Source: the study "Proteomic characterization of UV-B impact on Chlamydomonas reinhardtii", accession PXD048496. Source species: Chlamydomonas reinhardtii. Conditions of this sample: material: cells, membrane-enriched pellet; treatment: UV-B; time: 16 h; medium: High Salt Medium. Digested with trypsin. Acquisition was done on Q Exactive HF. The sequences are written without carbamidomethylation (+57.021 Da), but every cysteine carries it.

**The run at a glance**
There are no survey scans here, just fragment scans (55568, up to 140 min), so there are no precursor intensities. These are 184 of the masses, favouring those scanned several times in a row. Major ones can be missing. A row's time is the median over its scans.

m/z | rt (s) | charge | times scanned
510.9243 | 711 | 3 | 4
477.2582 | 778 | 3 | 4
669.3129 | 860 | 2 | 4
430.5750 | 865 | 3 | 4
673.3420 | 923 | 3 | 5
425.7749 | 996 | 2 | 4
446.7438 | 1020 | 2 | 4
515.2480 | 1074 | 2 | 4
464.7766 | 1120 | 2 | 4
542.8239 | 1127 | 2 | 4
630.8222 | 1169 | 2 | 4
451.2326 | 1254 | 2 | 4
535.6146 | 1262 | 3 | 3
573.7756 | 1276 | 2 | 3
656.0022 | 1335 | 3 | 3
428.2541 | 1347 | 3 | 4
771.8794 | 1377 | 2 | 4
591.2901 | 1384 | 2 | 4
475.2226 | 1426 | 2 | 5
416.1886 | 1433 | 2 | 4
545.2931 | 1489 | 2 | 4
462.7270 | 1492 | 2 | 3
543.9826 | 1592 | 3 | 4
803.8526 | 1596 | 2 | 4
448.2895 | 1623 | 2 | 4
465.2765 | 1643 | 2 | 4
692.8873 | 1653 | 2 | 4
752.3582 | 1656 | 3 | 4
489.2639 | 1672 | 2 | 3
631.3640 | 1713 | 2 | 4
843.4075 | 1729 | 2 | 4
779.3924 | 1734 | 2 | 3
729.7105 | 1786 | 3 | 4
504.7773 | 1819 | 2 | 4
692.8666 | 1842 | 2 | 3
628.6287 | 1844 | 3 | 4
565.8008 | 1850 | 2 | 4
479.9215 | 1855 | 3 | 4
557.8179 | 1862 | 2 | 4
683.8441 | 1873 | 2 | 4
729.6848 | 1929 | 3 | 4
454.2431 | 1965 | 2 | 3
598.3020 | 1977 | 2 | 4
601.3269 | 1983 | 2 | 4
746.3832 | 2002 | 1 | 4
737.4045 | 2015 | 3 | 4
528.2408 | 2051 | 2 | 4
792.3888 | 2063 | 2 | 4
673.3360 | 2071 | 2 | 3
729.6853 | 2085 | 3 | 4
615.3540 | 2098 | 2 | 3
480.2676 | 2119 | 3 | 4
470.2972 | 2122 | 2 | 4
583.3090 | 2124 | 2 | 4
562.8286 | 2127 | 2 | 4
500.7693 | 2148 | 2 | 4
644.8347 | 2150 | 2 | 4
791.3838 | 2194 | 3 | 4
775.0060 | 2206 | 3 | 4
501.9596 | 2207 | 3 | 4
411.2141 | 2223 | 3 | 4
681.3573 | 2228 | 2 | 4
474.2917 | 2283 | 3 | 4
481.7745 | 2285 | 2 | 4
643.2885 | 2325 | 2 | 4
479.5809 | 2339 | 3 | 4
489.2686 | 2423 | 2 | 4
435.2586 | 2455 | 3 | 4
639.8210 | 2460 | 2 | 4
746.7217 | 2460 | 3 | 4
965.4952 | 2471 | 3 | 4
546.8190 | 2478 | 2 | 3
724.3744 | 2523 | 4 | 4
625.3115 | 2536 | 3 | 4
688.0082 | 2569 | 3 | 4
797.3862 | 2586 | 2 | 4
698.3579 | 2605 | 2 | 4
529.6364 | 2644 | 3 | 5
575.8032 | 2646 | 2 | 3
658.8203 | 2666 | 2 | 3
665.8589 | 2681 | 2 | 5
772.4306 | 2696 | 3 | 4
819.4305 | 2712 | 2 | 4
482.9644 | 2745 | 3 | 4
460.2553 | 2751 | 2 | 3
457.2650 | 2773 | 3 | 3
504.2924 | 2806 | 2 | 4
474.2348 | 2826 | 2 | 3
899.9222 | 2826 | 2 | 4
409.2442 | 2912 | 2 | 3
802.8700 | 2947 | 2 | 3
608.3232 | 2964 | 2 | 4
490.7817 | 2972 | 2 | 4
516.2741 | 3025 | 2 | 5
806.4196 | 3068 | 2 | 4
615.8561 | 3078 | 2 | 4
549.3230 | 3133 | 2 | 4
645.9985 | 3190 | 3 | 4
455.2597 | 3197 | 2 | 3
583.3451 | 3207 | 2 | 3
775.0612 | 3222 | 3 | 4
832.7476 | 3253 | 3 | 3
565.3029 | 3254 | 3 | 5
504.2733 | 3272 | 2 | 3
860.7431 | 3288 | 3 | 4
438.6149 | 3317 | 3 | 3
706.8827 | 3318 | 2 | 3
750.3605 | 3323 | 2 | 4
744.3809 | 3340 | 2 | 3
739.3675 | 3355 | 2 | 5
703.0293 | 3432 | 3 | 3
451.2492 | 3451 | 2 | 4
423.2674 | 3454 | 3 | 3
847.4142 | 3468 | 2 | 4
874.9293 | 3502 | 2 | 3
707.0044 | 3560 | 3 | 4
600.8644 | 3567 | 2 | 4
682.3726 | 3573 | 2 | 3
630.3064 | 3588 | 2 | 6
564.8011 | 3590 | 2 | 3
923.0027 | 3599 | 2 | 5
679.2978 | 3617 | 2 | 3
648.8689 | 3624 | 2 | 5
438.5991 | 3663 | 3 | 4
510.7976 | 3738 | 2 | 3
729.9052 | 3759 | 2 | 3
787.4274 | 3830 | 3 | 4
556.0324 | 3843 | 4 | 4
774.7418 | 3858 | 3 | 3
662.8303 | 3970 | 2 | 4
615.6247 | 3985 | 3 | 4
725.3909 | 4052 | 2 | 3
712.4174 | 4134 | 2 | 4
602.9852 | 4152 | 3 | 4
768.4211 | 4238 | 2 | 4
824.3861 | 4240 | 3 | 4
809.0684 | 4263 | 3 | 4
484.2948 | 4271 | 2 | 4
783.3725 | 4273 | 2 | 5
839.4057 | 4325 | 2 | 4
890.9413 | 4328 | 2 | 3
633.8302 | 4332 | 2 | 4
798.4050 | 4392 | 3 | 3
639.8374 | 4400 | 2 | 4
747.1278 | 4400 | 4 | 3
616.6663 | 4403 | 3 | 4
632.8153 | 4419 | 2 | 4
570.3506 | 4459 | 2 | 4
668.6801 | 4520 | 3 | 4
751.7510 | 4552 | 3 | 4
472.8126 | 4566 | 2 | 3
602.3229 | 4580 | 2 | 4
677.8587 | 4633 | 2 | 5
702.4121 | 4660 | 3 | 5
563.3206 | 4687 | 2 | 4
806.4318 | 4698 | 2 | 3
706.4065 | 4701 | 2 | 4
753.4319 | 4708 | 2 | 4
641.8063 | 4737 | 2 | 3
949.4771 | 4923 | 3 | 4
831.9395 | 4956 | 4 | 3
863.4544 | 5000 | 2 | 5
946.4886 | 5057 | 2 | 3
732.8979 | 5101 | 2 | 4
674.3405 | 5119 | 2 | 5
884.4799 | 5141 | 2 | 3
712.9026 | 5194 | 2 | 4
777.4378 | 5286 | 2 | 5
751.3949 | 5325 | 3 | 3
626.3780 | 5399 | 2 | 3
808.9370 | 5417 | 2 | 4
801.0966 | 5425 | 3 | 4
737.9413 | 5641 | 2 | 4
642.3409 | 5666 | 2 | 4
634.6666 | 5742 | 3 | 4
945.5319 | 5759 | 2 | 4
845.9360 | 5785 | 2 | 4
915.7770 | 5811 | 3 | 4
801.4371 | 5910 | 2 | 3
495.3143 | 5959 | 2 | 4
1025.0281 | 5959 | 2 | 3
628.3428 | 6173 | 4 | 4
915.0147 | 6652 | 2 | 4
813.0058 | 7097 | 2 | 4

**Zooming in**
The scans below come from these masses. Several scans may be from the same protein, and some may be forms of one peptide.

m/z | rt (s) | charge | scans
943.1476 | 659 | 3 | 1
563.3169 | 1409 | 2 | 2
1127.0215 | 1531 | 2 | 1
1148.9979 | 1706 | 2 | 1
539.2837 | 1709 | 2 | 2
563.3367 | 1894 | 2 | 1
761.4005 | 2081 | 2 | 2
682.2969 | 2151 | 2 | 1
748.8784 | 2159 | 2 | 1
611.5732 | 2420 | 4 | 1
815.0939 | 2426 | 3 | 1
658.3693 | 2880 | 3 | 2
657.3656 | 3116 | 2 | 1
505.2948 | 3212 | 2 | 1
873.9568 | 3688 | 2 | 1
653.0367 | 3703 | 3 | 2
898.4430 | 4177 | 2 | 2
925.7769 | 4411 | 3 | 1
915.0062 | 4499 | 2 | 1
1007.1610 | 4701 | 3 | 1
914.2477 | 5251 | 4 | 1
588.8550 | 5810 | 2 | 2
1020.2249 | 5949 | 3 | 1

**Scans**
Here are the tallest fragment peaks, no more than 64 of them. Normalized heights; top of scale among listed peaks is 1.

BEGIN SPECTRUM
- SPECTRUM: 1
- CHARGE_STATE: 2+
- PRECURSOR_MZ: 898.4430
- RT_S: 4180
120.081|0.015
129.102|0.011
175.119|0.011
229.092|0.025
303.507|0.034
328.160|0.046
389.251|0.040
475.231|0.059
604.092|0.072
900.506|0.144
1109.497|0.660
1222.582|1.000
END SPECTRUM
Candidate peptides:
1. FVNNVIGGENFIDMAR: 90%
Fragment assignments: F immonium at 120.081, y(1) at 175.119, NN internal at 229.092, VNN internal at 328.160, b(4) at 475.231, y(10) at 1109.497, y(11) at 1222.582

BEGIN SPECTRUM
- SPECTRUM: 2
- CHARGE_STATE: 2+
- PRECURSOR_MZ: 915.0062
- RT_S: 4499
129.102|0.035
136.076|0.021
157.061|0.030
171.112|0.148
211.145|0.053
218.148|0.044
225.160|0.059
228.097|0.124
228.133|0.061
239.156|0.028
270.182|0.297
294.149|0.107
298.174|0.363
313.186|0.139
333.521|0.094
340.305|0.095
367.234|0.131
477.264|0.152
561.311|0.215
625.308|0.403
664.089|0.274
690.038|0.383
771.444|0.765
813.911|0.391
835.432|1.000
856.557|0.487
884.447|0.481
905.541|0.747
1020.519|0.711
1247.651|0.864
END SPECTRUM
Candidate peptides:
1. VAVLGAAGGIGQPLSMLM(+15.99)K: 80%
2. VAVLGAAGGIGQPLSM(+15.99)LMK: 10%
Fragment assignments for the first candidate: y(1)-H2O at 129.102, b(2) at 171.112, PL internal at 211.145, GGI internal at 228.133, b(3) at 270.182, y(2) at 294.149, PLS internal at 298.174, LGAA internal at 313.186, y(5)-CH4SO at 561.311, y(5) at 625.308, y(7)-CH4SO at 771.444, y(7) at 835.432, y(9) at 1020.519, y(12) at 1247.651

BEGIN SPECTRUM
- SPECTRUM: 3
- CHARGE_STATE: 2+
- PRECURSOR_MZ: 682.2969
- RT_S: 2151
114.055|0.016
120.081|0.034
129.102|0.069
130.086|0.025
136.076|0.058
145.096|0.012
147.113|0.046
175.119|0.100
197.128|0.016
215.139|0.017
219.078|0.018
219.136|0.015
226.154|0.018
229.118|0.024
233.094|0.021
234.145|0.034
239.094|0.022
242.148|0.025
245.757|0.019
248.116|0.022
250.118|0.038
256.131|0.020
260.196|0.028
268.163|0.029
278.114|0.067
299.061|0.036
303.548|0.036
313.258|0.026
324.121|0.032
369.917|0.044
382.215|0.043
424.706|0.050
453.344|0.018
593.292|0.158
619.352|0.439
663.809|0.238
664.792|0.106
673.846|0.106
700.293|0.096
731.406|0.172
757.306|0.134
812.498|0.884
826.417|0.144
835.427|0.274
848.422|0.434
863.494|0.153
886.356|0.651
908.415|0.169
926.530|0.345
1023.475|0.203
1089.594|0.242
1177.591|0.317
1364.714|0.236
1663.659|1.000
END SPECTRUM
Candidate peptides: unidentified

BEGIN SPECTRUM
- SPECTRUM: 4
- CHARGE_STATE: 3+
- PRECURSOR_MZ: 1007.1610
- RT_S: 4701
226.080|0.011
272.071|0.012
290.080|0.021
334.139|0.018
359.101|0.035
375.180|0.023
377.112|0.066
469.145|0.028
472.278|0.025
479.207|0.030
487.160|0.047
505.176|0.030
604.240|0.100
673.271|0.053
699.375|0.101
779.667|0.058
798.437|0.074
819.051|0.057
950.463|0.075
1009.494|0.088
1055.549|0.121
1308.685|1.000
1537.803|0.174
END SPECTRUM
Candidate peptides:
1. (+27.99)-M(+15.99)NSQVSSLSLYDIAGTPGVAADVSHINTK: 40%
Fragment assignments: b(2)-CH4SO at 226.080, b(2)-H2O at 272.071, b(2) at 290.080, b(3)-H2O at 359.101, b(3) at 377.112, b(4)-H2O at 487.160, b(4) at 505.176, b(5) at 604.240, b(6)-H2O at 673.271, y(6) at 699.375, y(7) at 798.437, y(10) at 1055.549, y(13) at 1308.685, y(16) at 1537.803

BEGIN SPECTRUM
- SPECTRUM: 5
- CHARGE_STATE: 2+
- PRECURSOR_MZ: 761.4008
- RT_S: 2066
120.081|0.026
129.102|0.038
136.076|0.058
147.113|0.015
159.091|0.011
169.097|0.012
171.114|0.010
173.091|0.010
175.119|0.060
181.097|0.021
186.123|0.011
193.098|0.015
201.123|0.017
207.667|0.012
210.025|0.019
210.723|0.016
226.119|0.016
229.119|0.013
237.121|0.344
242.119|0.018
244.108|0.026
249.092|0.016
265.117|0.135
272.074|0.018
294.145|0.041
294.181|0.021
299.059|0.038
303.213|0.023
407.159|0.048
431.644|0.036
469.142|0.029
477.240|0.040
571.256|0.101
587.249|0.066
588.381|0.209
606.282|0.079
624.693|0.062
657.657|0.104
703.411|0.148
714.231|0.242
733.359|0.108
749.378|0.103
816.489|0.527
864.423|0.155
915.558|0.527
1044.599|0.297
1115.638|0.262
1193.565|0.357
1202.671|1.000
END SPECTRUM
Candidate peptides:
1. ATM(+15.99)SAEVLDALTKR: 99%
Fragment assignments: b(2) at 173.091, y(1) at 175.119, EV-CO internal at 201.123, EV internal at 229.119, TM(+15.99) internal at 249.092, y(2) at 303.213, b(4) at 407.159, y(5) at 588.381, y(6) at 703.411, y(7) at 816.489, y(8) at 915.558, y(9) at 1044.599, y(10) at 1115.638, y(11) at 1202.671

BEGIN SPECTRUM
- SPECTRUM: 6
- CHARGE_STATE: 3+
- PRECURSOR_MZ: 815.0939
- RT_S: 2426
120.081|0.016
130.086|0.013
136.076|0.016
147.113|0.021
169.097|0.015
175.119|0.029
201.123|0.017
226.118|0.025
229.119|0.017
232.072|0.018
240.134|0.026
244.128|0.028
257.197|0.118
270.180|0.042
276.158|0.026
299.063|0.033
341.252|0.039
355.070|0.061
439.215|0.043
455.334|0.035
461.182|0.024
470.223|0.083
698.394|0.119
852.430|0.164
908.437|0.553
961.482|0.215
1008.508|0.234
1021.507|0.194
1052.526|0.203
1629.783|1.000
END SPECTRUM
Candidate peptides:
1. VKLSTEGVDKIHDLGPLSDYEK: 90%
Fragment assignments: y(1)-NH3 at 130.086, Y immonium at 136.076, y(1) at 147.113, LS internal at 201.123, DL internal at 229.119, DK internal at 244.128, y(2) at 276.158, b(3) at 341.252, y(3) at 439.215, y(8) at 908.437, y(18)²⁺ at 1008.508, y(9) at 1021.507, y(14) at 1629.783

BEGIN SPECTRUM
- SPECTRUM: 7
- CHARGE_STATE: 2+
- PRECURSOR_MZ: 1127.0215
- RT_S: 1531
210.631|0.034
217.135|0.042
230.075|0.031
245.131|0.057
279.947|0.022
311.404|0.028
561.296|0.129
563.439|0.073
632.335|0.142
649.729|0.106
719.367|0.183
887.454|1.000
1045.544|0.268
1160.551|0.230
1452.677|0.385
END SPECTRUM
Candidate peptides:
1. MLVDGGVEYEDGTPASASQQAK: 90%
Fragment assignments: a(2) at 217.135, DGG internal at 230.075, b(2) at 245.131, y(5) at 561.296, y(6) at 632.335, y(7) at 719.367, y(9) at 887.454, y(12) at 1160.551

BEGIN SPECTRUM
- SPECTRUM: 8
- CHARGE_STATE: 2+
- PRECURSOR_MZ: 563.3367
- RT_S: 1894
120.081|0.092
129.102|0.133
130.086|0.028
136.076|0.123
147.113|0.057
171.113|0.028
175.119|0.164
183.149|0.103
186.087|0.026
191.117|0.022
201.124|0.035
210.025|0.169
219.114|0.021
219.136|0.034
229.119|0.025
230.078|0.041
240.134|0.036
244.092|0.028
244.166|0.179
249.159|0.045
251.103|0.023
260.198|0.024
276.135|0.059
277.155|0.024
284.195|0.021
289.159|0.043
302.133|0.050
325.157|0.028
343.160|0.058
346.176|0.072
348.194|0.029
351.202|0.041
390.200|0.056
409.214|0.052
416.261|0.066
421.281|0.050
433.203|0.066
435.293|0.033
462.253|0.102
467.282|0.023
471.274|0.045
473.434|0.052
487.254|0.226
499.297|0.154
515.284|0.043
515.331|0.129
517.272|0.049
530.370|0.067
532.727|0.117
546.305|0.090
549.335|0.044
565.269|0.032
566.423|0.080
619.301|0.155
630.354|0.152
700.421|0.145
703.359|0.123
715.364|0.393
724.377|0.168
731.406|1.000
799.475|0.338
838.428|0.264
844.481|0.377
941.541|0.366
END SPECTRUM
Candidate peptides:
1. LAPITDVAAVR: 99%
Fragment assignments: y(1) at 175.119, y(4) at 416.261, y(9)²⁺ at 471.274, y(5) at 515.331, y(6) at 630.354, y(7) at 731.406, y(8) at 844.481, y(9) at 941.541

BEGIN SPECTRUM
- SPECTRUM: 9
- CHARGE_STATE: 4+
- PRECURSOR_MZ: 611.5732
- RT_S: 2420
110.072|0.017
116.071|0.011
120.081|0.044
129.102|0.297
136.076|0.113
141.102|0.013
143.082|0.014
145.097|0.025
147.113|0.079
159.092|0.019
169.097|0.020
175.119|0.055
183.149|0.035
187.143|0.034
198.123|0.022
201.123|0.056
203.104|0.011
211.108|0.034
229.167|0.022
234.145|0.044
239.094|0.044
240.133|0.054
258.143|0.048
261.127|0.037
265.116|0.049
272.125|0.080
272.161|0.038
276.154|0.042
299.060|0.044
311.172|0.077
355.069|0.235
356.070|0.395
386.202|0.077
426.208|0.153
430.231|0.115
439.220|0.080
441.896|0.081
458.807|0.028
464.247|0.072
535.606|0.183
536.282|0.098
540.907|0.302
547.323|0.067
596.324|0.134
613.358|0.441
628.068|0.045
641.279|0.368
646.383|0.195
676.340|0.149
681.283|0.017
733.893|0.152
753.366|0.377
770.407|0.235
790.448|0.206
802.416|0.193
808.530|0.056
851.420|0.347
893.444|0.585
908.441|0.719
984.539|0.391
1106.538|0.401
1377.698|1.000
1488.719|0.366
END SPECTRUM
Same neutral mass as scan 6, in a different charge state and at about the same time. Recurring here: scan 6's y(1), y(2), y(3) and y(8).
Candidate peptides:
1. VKLSTEGVDKIHDLGPLSDYEK: 90%
Fragment assignments: H immonium at 110.072, y(1)-H2O at 129.102, Y immonium at 136.076, y(1) at 147.113, y(3)-H2O²⁺ at 211.108, y(2)-H2O at 258.143, GVD internal at 272.125, y(2) at 276.154, y(7)²⁺ at 426.208, y(3) at 439.220, y(5) at 641.279, y(7) at 851.420, y(16)²⁺ at 893.444, y(8) at 908.441

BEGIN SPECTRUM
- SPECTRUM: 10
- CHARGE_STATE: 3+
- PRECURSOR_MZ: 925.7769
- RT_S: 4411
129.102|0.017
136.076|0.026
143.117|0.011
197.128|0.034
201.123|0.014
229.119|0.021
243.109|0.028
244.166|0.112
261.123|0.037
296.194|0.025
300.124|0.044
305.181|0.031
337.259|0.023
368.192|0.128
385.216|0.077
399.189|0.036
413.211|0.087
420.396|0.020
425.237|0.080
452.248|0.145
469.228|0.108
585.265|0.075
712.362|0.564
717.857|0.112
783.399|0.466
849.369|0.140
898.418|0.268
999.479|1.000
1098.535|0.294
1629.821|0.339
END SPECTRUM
Candidate peptides:
1. GLNGAPVVECTYVESTVTDAPYFASK: 90%
Fragment assignments: y(1)-H2O at 129.102, Y immonium at 136.076, a(2) at 143.117, PV internal at 197.128, TV internal at 201.123, VE internal at 229.119, NGA internal at 243.109, PY internal at 261.123, PVV internal at 296.194, y(3) at 305.181, a(5) at 385.216, b(5) at 413.211, PVVE internal at 425.237, y(4) at 452.248, PVVEC internal at 585.265, y(6) at 712.362, y(7) at 783.399, y(8) at 898.418, y(9) at 999.479, b(11) at 1098.535

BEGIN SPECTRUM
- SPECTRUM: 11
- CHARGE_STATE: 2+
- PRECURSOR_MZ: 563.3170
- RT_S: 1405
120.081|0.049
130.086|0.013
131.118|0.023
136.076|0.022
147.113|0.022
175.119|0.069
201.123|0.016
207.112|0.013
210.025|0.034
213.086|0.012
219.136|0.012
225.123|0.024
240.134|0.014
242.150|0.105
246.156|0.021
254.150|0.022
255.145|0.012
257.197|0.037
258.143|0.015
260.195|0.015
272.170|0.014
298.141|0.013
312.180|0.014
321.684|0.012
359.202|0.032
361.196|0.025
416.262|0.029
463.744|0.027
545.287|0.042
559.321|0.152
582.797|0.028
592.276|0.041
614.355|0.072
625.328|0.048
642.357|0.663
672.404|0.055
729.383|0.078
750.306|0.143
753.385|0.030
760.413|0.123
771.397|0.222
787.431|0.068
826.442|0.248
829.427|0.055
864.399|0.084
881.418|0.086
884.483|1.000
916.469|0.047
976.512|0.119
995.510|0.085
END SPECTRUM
Candidate peptides:
1. LQLEPEAVAR: 99%
Fragment assignments: y(1) at 175.119, b(2)-NH3 at 225.123, b(2) at 242.150, y(2) at 246.156, PEA internal at 298.141, y(6)²⁺ at 321.684, y(4) at 416.262, y(6)-NH3 at 625.328, y(6) at 642.357, y(7)-H2O at 753.385, y(7) at 771.397, y(8) at 884.483, y(9)-NH3 at 995.510

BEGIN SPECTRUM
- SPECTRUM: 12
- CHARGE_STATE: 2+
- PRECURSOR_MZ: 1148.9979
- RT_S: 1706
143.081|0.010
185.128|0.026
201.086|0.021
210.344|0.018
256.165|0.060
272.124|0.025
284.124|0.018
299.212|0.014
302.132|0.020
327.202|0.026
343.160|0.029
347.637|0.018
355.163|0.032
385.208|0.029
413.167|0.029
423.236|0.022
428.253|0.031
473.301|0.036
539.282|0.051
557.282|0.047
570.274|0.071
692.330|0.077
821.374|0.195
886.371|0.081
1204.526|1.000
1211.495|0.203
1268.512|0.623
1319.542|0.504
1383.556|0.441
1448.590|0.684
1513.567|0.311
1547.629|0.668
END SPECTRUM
Candidate peptides:
1. ALAAETEVEDGPNDEGEM(+15.99)FTR: 90%
Fragment assignments: b(2) at 185.128, b(3) at 256.165, AAE internal at 272.124, AET-H2O internal at 284.124, AET internal at 302.132, b(4) at 327.202, LAAE internal at 385.208, y(3) at 423.236, b(6)-H2O at 539.282, y(4) at 570.274, y(7)-CH4SO at 821.374, y(11)-CH4SO at 1204.526, y(10) at 1211.495, y(11) at 1268.512, y(12)-CH4SO at 1319.542, y(12) at 1383.556, y(13)-CH4SO at 1448.590

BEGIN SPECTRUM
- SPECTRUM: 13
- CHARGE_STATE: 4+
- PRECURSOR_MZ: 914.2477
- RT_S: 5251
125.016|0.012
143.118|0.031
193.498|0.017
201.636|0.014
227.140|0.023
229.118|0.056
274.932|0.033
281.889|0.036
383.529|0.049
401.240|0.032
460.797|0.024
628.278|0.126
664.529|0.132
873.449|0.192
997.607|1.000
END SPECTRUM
Candidate peptides:
1. DLVTAVGQHCPGAVLNIISNPVNSTVPIAAEQLKK: 60%
Fragment assignments: b(2) at 229.118, b(17)²⁺ at 873.449, y(9) at 997.607

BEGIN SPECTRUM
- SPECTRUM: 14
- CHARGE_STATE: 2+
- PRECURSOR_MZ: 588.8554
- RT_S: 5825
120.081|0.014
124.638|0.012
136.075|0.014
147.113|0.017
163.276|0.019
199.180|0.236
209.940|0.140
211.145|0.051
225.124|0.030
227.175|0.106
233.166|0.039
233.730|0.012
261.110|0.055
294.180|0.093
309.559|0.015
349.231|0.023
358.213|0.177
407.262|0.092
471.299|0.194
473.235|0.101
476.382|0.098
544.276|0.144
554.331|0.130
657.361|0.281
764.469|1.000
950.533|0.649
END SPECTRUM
Candidate peptides:
1. ILADPLFLFK: 99%
Fragment assignments: F immonium at 120.081, y(1) at 147.113, a(2) at 199.180, PL internal at 211.145, b(2) at 227.175, y(2) at 294.180, PLF internal at 358.213, y(3) at 407.262, PLFL internal at 471.299, DPLF internal at 473.235, y(4) at 554.331, y(6) at 764.469, y(8) at 950.533

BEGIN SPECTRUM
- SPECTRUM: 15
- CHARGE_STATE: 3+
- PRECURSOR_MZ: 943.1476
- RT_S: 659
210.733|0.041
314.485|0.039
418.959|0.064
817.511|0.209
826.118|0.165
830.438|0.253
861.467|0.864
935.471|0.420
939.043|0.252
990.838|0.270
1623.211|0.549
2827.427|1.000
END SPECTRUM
Candidate peptides:
1. ARPVTQAHPPSSQQQQQQGGLQTAQR: 60%
Fragment assignments: y(8) at 830.438, b(8) at 861.467, b(17)²⁺ at 935.471, p at 2827.427

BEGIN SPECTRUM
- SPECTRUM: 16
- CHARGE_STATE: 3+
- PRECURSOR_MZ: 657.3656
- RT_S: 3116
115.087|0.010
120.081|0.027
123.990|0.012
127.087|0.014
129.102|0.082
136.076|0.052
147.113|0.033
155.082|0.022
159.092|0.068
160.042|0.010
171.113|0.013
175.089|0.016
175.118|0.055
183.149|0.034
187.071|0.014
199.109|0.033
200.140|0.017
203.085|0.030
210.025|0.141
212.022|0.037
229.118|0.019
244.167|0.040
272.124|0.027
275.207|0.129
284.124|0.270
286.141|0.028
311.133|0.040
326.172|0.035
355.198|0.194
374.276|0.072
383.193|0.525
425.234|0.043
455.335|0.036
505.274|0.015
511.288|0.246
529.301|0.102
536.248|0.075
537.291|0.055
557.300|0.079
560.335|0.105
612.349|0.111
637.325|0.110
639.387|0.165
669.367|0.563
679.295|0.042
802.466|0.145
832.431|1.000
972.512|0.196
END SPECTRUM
Candidate peptides: unassigned

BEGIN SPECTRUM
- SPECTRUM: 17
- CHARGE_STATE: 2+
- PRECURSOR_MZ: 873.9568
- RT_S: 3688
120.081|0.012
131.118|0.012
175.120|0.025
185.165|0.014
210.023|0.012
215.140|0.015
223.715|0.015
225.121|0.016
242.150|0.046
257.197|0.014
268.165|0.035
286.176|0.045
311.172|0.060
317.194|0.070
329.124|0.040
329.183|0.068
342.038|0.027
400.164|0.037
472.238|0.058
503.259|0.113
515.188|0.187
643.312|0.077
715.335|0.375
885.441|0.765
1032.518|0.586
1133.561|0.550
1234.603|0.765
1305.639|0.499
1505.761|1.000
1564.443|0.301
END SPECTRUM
Candidate peptides:
1. IQSLATTFGLPDADAAR: 99%
Fragment assignments: F immonium at 120.081, y(1) at 175.120, b(2)-NH3 at 225.121, b(2) at 242.150, GLP internal at 268.165, LAT internal at 286.176, b(3)-H2O at 311.172, y(3) at 317.194, b(3) at 329.183, y(5) at 503.259, y(7) at 715.335, y(9) at 885.441, y(10) at 1032.518, y(11) at 1133.561, y(12) at 1234.603, y(13) at 1305.639, y(15) at 1505.761

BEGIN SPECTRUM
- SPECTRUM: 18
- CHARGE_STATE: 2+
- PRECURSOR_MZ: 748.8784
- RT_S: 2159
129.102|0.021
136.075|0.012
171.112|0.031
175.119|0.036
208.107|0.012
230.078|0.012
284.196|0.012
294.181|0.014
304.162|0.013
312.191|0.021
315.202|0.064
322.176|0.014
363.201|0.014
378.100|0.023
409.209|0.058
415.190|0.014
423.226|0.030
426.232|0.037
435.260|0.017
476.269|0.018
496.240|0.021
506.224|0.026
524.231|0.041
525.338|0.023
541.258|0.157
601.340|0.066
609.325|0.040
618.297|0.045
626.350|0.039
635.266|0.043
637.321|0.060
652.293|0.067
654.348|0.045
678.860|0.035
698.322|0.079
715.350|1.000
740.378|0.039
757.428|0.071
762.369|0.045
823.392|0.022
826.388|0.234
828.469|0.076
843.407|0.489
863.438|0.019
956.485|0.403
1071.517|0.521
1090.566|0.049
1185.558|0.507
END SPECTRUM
Candidate peptides: no confident match

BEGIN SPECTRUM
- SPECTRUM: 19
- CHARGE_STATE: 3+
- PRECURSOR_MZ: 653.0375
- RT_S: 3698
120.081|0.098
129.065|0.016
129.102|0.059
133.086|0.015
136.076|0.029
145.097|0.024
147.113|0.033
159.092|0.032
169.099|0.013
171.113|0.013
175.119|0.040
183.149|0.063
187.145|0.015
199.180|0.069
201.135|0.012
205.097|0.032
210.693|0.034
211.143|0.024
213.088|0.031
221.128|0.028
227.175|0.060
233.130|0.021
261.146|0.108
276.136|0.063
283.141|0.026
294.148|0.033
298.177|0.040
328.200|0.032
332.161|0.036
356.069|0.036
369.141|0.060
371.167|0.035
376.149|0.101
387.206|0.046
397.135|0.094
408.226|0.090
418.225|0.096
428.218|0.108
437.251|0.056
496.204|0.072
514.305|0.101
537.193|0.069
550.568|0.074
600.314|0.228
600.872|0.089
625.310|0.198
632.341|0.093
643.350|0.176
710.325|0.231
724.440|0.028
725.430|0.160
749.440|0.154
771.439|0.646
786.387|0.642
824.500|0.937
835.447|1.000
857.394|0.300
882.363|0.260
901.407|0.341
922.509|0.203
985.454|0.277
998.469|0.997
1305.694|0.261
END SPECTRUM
Candidate peptides:
1. KVAVLGAAGGIGQPLSMLM(+15.99)K: 85%
Fragment assignments: y(1)-H2O at 129.102, y(1) at 147.113, b(2)-NH3 at 211.143, y(2)-H2O at 276.136, GQP internal at 283.141, y(2) at 294.148, PLS internal at 298.177, y(7)²⁺ at 418.225, y(5) at 625.310, y(7)-CH4SO at 771.439, b(10) at 824.500, y(7) at 835.447

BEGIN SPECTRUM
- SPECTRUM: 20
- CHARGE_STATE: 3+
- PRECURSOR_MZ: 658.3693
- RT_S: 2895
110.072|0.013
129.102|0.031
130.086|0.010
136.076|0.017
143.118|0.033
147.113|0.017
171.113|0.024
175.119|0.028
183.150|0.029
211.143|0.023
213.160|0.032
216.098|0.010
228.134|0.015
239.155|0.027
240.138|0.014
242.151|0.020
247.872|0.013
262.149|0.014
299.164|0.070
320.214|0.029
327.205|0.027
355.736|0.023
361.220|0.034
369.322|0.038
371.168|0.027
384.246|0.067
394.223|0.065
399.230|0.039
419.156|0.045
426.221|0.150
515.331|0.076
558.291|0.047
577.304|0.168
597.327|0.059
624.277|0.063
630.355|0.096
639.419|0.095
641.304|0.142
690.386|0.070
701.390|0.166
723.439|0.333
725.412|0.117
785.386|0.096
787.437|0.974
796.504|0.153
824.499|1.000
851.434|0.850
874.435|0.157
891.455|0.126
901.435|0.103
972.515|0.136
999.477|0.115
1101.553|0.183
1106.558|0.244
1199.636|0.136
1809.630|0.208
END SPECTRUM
Relative to scan 19, this peptide measures about 16.00 Da heavier. Shared peaks include scan 19's b(10) and y(1). Moved by the same mass, divided by the ion's charge: that scan's y(5) to 641.304, y(7) to 851.434, y(7)²⁺ to 426.221.
Candidate peptides:
1. KVAVLGAAGGIGQPLSM(+15.99)LM(+15.99)K: 90%
Fragment assignments: y(1)-H2O at 129.102, y(1)-NH3 at 130.086, y(1) at 147.113, b(2)-NH3 at 211.143, GGI internal at 228.134, LGA internal at 242.151, b(7)²⁺ at 320.214, b(8)²⁺ at 355.736, b(9)²⁺ at 384.246, y(7)-CH4SO²⁺ at 394.223, y(7)²⁺ at 426.221, y(5)-CH4SO at 577.304, y(5)-NH3 at 624.277, b(7) at 639.419, y(5) at 641.304, y(6)-CH4SO at 690.386, y(7)-CH4SO at 787.437, a(10) at 796.504, b(10) at 824.499, y(7) at 851.434, y(9)-CH4SO at 972.515

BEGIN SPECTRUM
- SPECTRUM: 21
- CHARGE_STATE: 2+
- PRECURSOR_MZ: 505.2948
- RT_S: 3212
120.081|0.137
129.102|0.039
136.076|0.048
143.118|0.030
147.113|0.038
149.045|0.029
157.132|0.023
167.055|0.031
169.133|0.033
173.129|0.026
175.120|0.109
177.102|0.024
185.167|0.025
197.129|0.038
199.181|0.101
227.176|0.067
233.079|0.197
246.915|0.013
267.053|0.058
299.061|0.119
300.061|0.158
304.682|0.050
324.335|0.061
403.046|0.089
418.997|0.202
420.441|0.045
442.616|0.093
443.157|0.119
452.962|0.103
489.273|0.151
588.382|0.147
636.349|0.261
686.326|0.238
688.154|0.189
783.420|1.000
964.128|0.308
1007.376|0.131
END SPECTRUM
Candidate peptides:
1. IIFFAGVSR: 98%
Fragment assignments: F immonium at 120.081, y(1) at 175.120, a(2) at 199.181, b(2) at 227.176, y(6) at 636.349, y(7) at 783.420

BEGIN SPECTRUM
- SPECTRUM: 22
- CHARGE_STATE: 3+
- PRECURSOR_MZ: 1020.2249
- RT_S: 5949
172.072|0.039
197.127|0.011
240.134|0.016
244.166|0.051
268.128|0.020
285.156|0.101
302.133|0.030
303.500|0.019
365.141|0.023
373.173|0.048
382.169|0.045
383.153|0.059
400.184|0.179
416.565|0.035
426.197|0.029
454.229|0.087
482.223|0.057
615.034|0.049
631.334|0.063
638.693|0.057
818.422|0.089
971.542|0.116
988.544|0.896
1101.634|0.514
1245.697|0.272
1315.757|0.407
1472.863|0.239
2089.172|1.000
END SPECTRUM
Candidate peptides:
1. NGLDVASVDVPVVGGHAGVTILPLFSQATPK: 90%
Fragment assignments: b(2) at 172.072, VP internal at 197.127, y(2) at 244.166, b(3)-NH3 at 268.128, b(3) at 285.156, SVD internal at 302.133, DVAS internal at 373.173, b(4)-H2O at 382.169, b(4)-NH3 at 383.153, b(4) at 400.184, b(5)-NH3 at 482.223, y(6) at 631.334, y(9) at 988.544, y(10) at 1101.634, y(12) at 1315.757, y(21) at 2089.172

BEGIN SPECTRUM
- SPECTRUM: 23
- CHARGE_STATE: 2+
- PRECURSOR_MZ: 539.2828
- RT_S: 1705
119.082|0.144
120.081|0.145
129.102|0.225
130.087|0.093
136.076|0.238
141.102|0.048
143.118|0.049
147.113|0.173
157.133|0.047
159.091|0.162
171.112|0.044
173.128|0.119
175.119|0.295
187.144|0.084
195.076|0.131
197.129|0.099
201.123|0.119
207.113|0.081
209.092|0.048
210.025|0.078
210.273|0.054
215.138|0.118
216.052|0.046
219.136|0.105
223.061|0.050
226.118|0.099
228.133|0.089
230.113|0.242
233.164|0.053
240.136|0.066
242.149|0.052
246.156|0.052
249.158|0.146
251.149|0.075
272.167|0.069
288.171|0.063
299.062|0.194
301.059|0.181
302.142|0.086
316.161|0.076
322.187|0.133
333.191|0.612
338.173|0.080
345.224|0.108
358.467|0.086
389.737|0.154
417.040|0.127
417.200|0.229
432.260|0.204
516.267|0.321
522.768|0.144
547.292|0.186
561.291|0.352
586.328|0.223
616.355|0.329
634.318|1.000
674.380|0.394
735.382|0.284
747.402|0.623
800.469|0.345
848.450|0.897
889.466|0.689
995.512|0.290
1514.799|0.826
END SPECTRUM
Candidate peptides:
1. TQTLSDVWK: 99%
Fragment assignments: y(1)-H2O at 129.102, y(1)-NH3 at 130.087, y(1) at 147.113, W immonium at 159.091, b(2) at 230.113, y(2) at 333.191, TLSD internal at 417.200, y(3) at 432.260, y(4) at 547.292, y(5) at 634.318, y(6) at 747.402, y(7) at 848.450

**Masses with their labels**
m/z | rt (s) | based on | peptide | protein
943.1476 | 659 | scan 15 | ARPVTQAHPPSSQQQQQQGGLQTAQR (uncertain) | Uncharacterized protein (A0A2K3DI58), if the peptide is right
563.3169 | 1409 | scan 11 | LQLEPEAVAR | SPOC domain-containing protein (A0A2K3DW05)
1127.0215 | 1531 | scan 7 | MLVDGGVEYEDGTPASASQQAK | cyc1
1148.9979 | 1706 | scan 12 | ALAAETEVEDGPNDEGEM(+15.99)FTR | cyc1
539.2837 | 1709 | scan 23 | TQTLSDVWK | Uncharacterized protein (A0A2K3DI58)
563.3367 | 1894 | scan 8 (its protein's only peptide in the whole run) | LAPITDVAAVR | DUF2322 family protein (A0A2K3DT75) (rests on one peptide)
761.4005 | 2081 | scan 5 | ATM(+15.99)SAEVLDALTKR | Malate dehydrogenase, mitochondrial (Q42686)
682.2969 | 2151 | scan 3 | unassigned | -
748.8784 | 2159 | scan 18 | unassigned | -
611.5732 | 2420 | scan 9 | VKLSTEGVDKIHDLGPLSDYEK | Malate dehydrogenase, mitochondrial (Q42686)
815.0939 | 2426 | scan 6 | VKLSTEGVDKIHDLGPLSDYEK | Malate dehydrogenase, mitochondrial (Q42686)
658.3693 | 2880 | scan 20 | KVAVLGAAGGIGQPLSM(+15.99)LM(+15.99)K | Malate dehydrogenase, mitochondrial (Q42686)
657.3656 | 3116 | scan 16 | unassigned | -
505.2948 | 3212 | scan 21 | IIFFAGVSR | Uncharacterized protein (A0A2K3DGM1)
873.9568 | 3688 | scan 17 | IQSLATTFGLPDADAAR | SPOC domain-containing protein (A0A2K3DW05)
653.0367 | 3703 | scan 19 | KVAVLGAAGGIGQPLSMLM(+15.99)K | Malate dehydrogenase, mitochondrial (Q42686)
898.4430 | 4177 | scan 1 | FVNNVIGGENFIDMAR | Uncharacterized protein (A8J0N1)
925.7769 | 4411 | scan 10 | GLNGAPVVECTYVESTVTDAPYFASK | Malate dehydrogenase, mitochondrial (Q42686)
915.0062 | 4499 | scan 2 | VAVLGAAGGIGQPLSMLM(+15.99)K (site uncertain) | Malate dehydrogenase, mitochondrial (Q42686)
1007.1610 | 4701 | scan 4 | (+27.99)-M(+15.99)NSQVSSLSLYDIAGTPGVAADVSHINTK (only a guess) | Malate dehydrogenase, mitochondrial (Q42686), if the peptide is right
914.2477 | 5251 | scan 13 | DLVTAVGQHCPGAVLNIISNPVNSTVPIAAEQLKK (uncertain) | Malate dehydrogenase, mitochondrial (Q42686), if the peptide is right
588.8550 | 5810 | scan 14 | ILADPLFLFK | Uncharacterized protein (A8J0N1)
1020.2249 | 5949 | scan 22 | NGLDVASVDVPVVGGHAGVTILPLFSQATPK | Malate dehydrogenase, mitochondrial (Q42686)

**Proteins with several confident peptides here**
- Scans 1 and 14: 2 peptides of Uncharacterized protein (CHLRE_02g141100v5, A8J0N1). These scans cover residues 181-190 and 384-399 of its 404 residues.
- Scans 2, 5, 6, 9, 10, 19, 20 and 22: 6 peptides of Malate dehydrogenase, mitochondrial (Q42686). These scans cover residues 64-83, 222-266 and 302-349 of its 373 residues. Scans 4 and 13 may belong here too.
- Scans 7 and 12: 2 peptides of Cytochrome c1 (cyc1, Q9FQ96). These scans cover residues 136-156 and 236-257 of its 314 residues.
- Scans 11 and 17: 2 peptides of SPOC domain-containing protein (CHLRE_03g155850v5, A0A2K3DW05). These scans cover residues 392-408 and 471-480 of its 615 residues.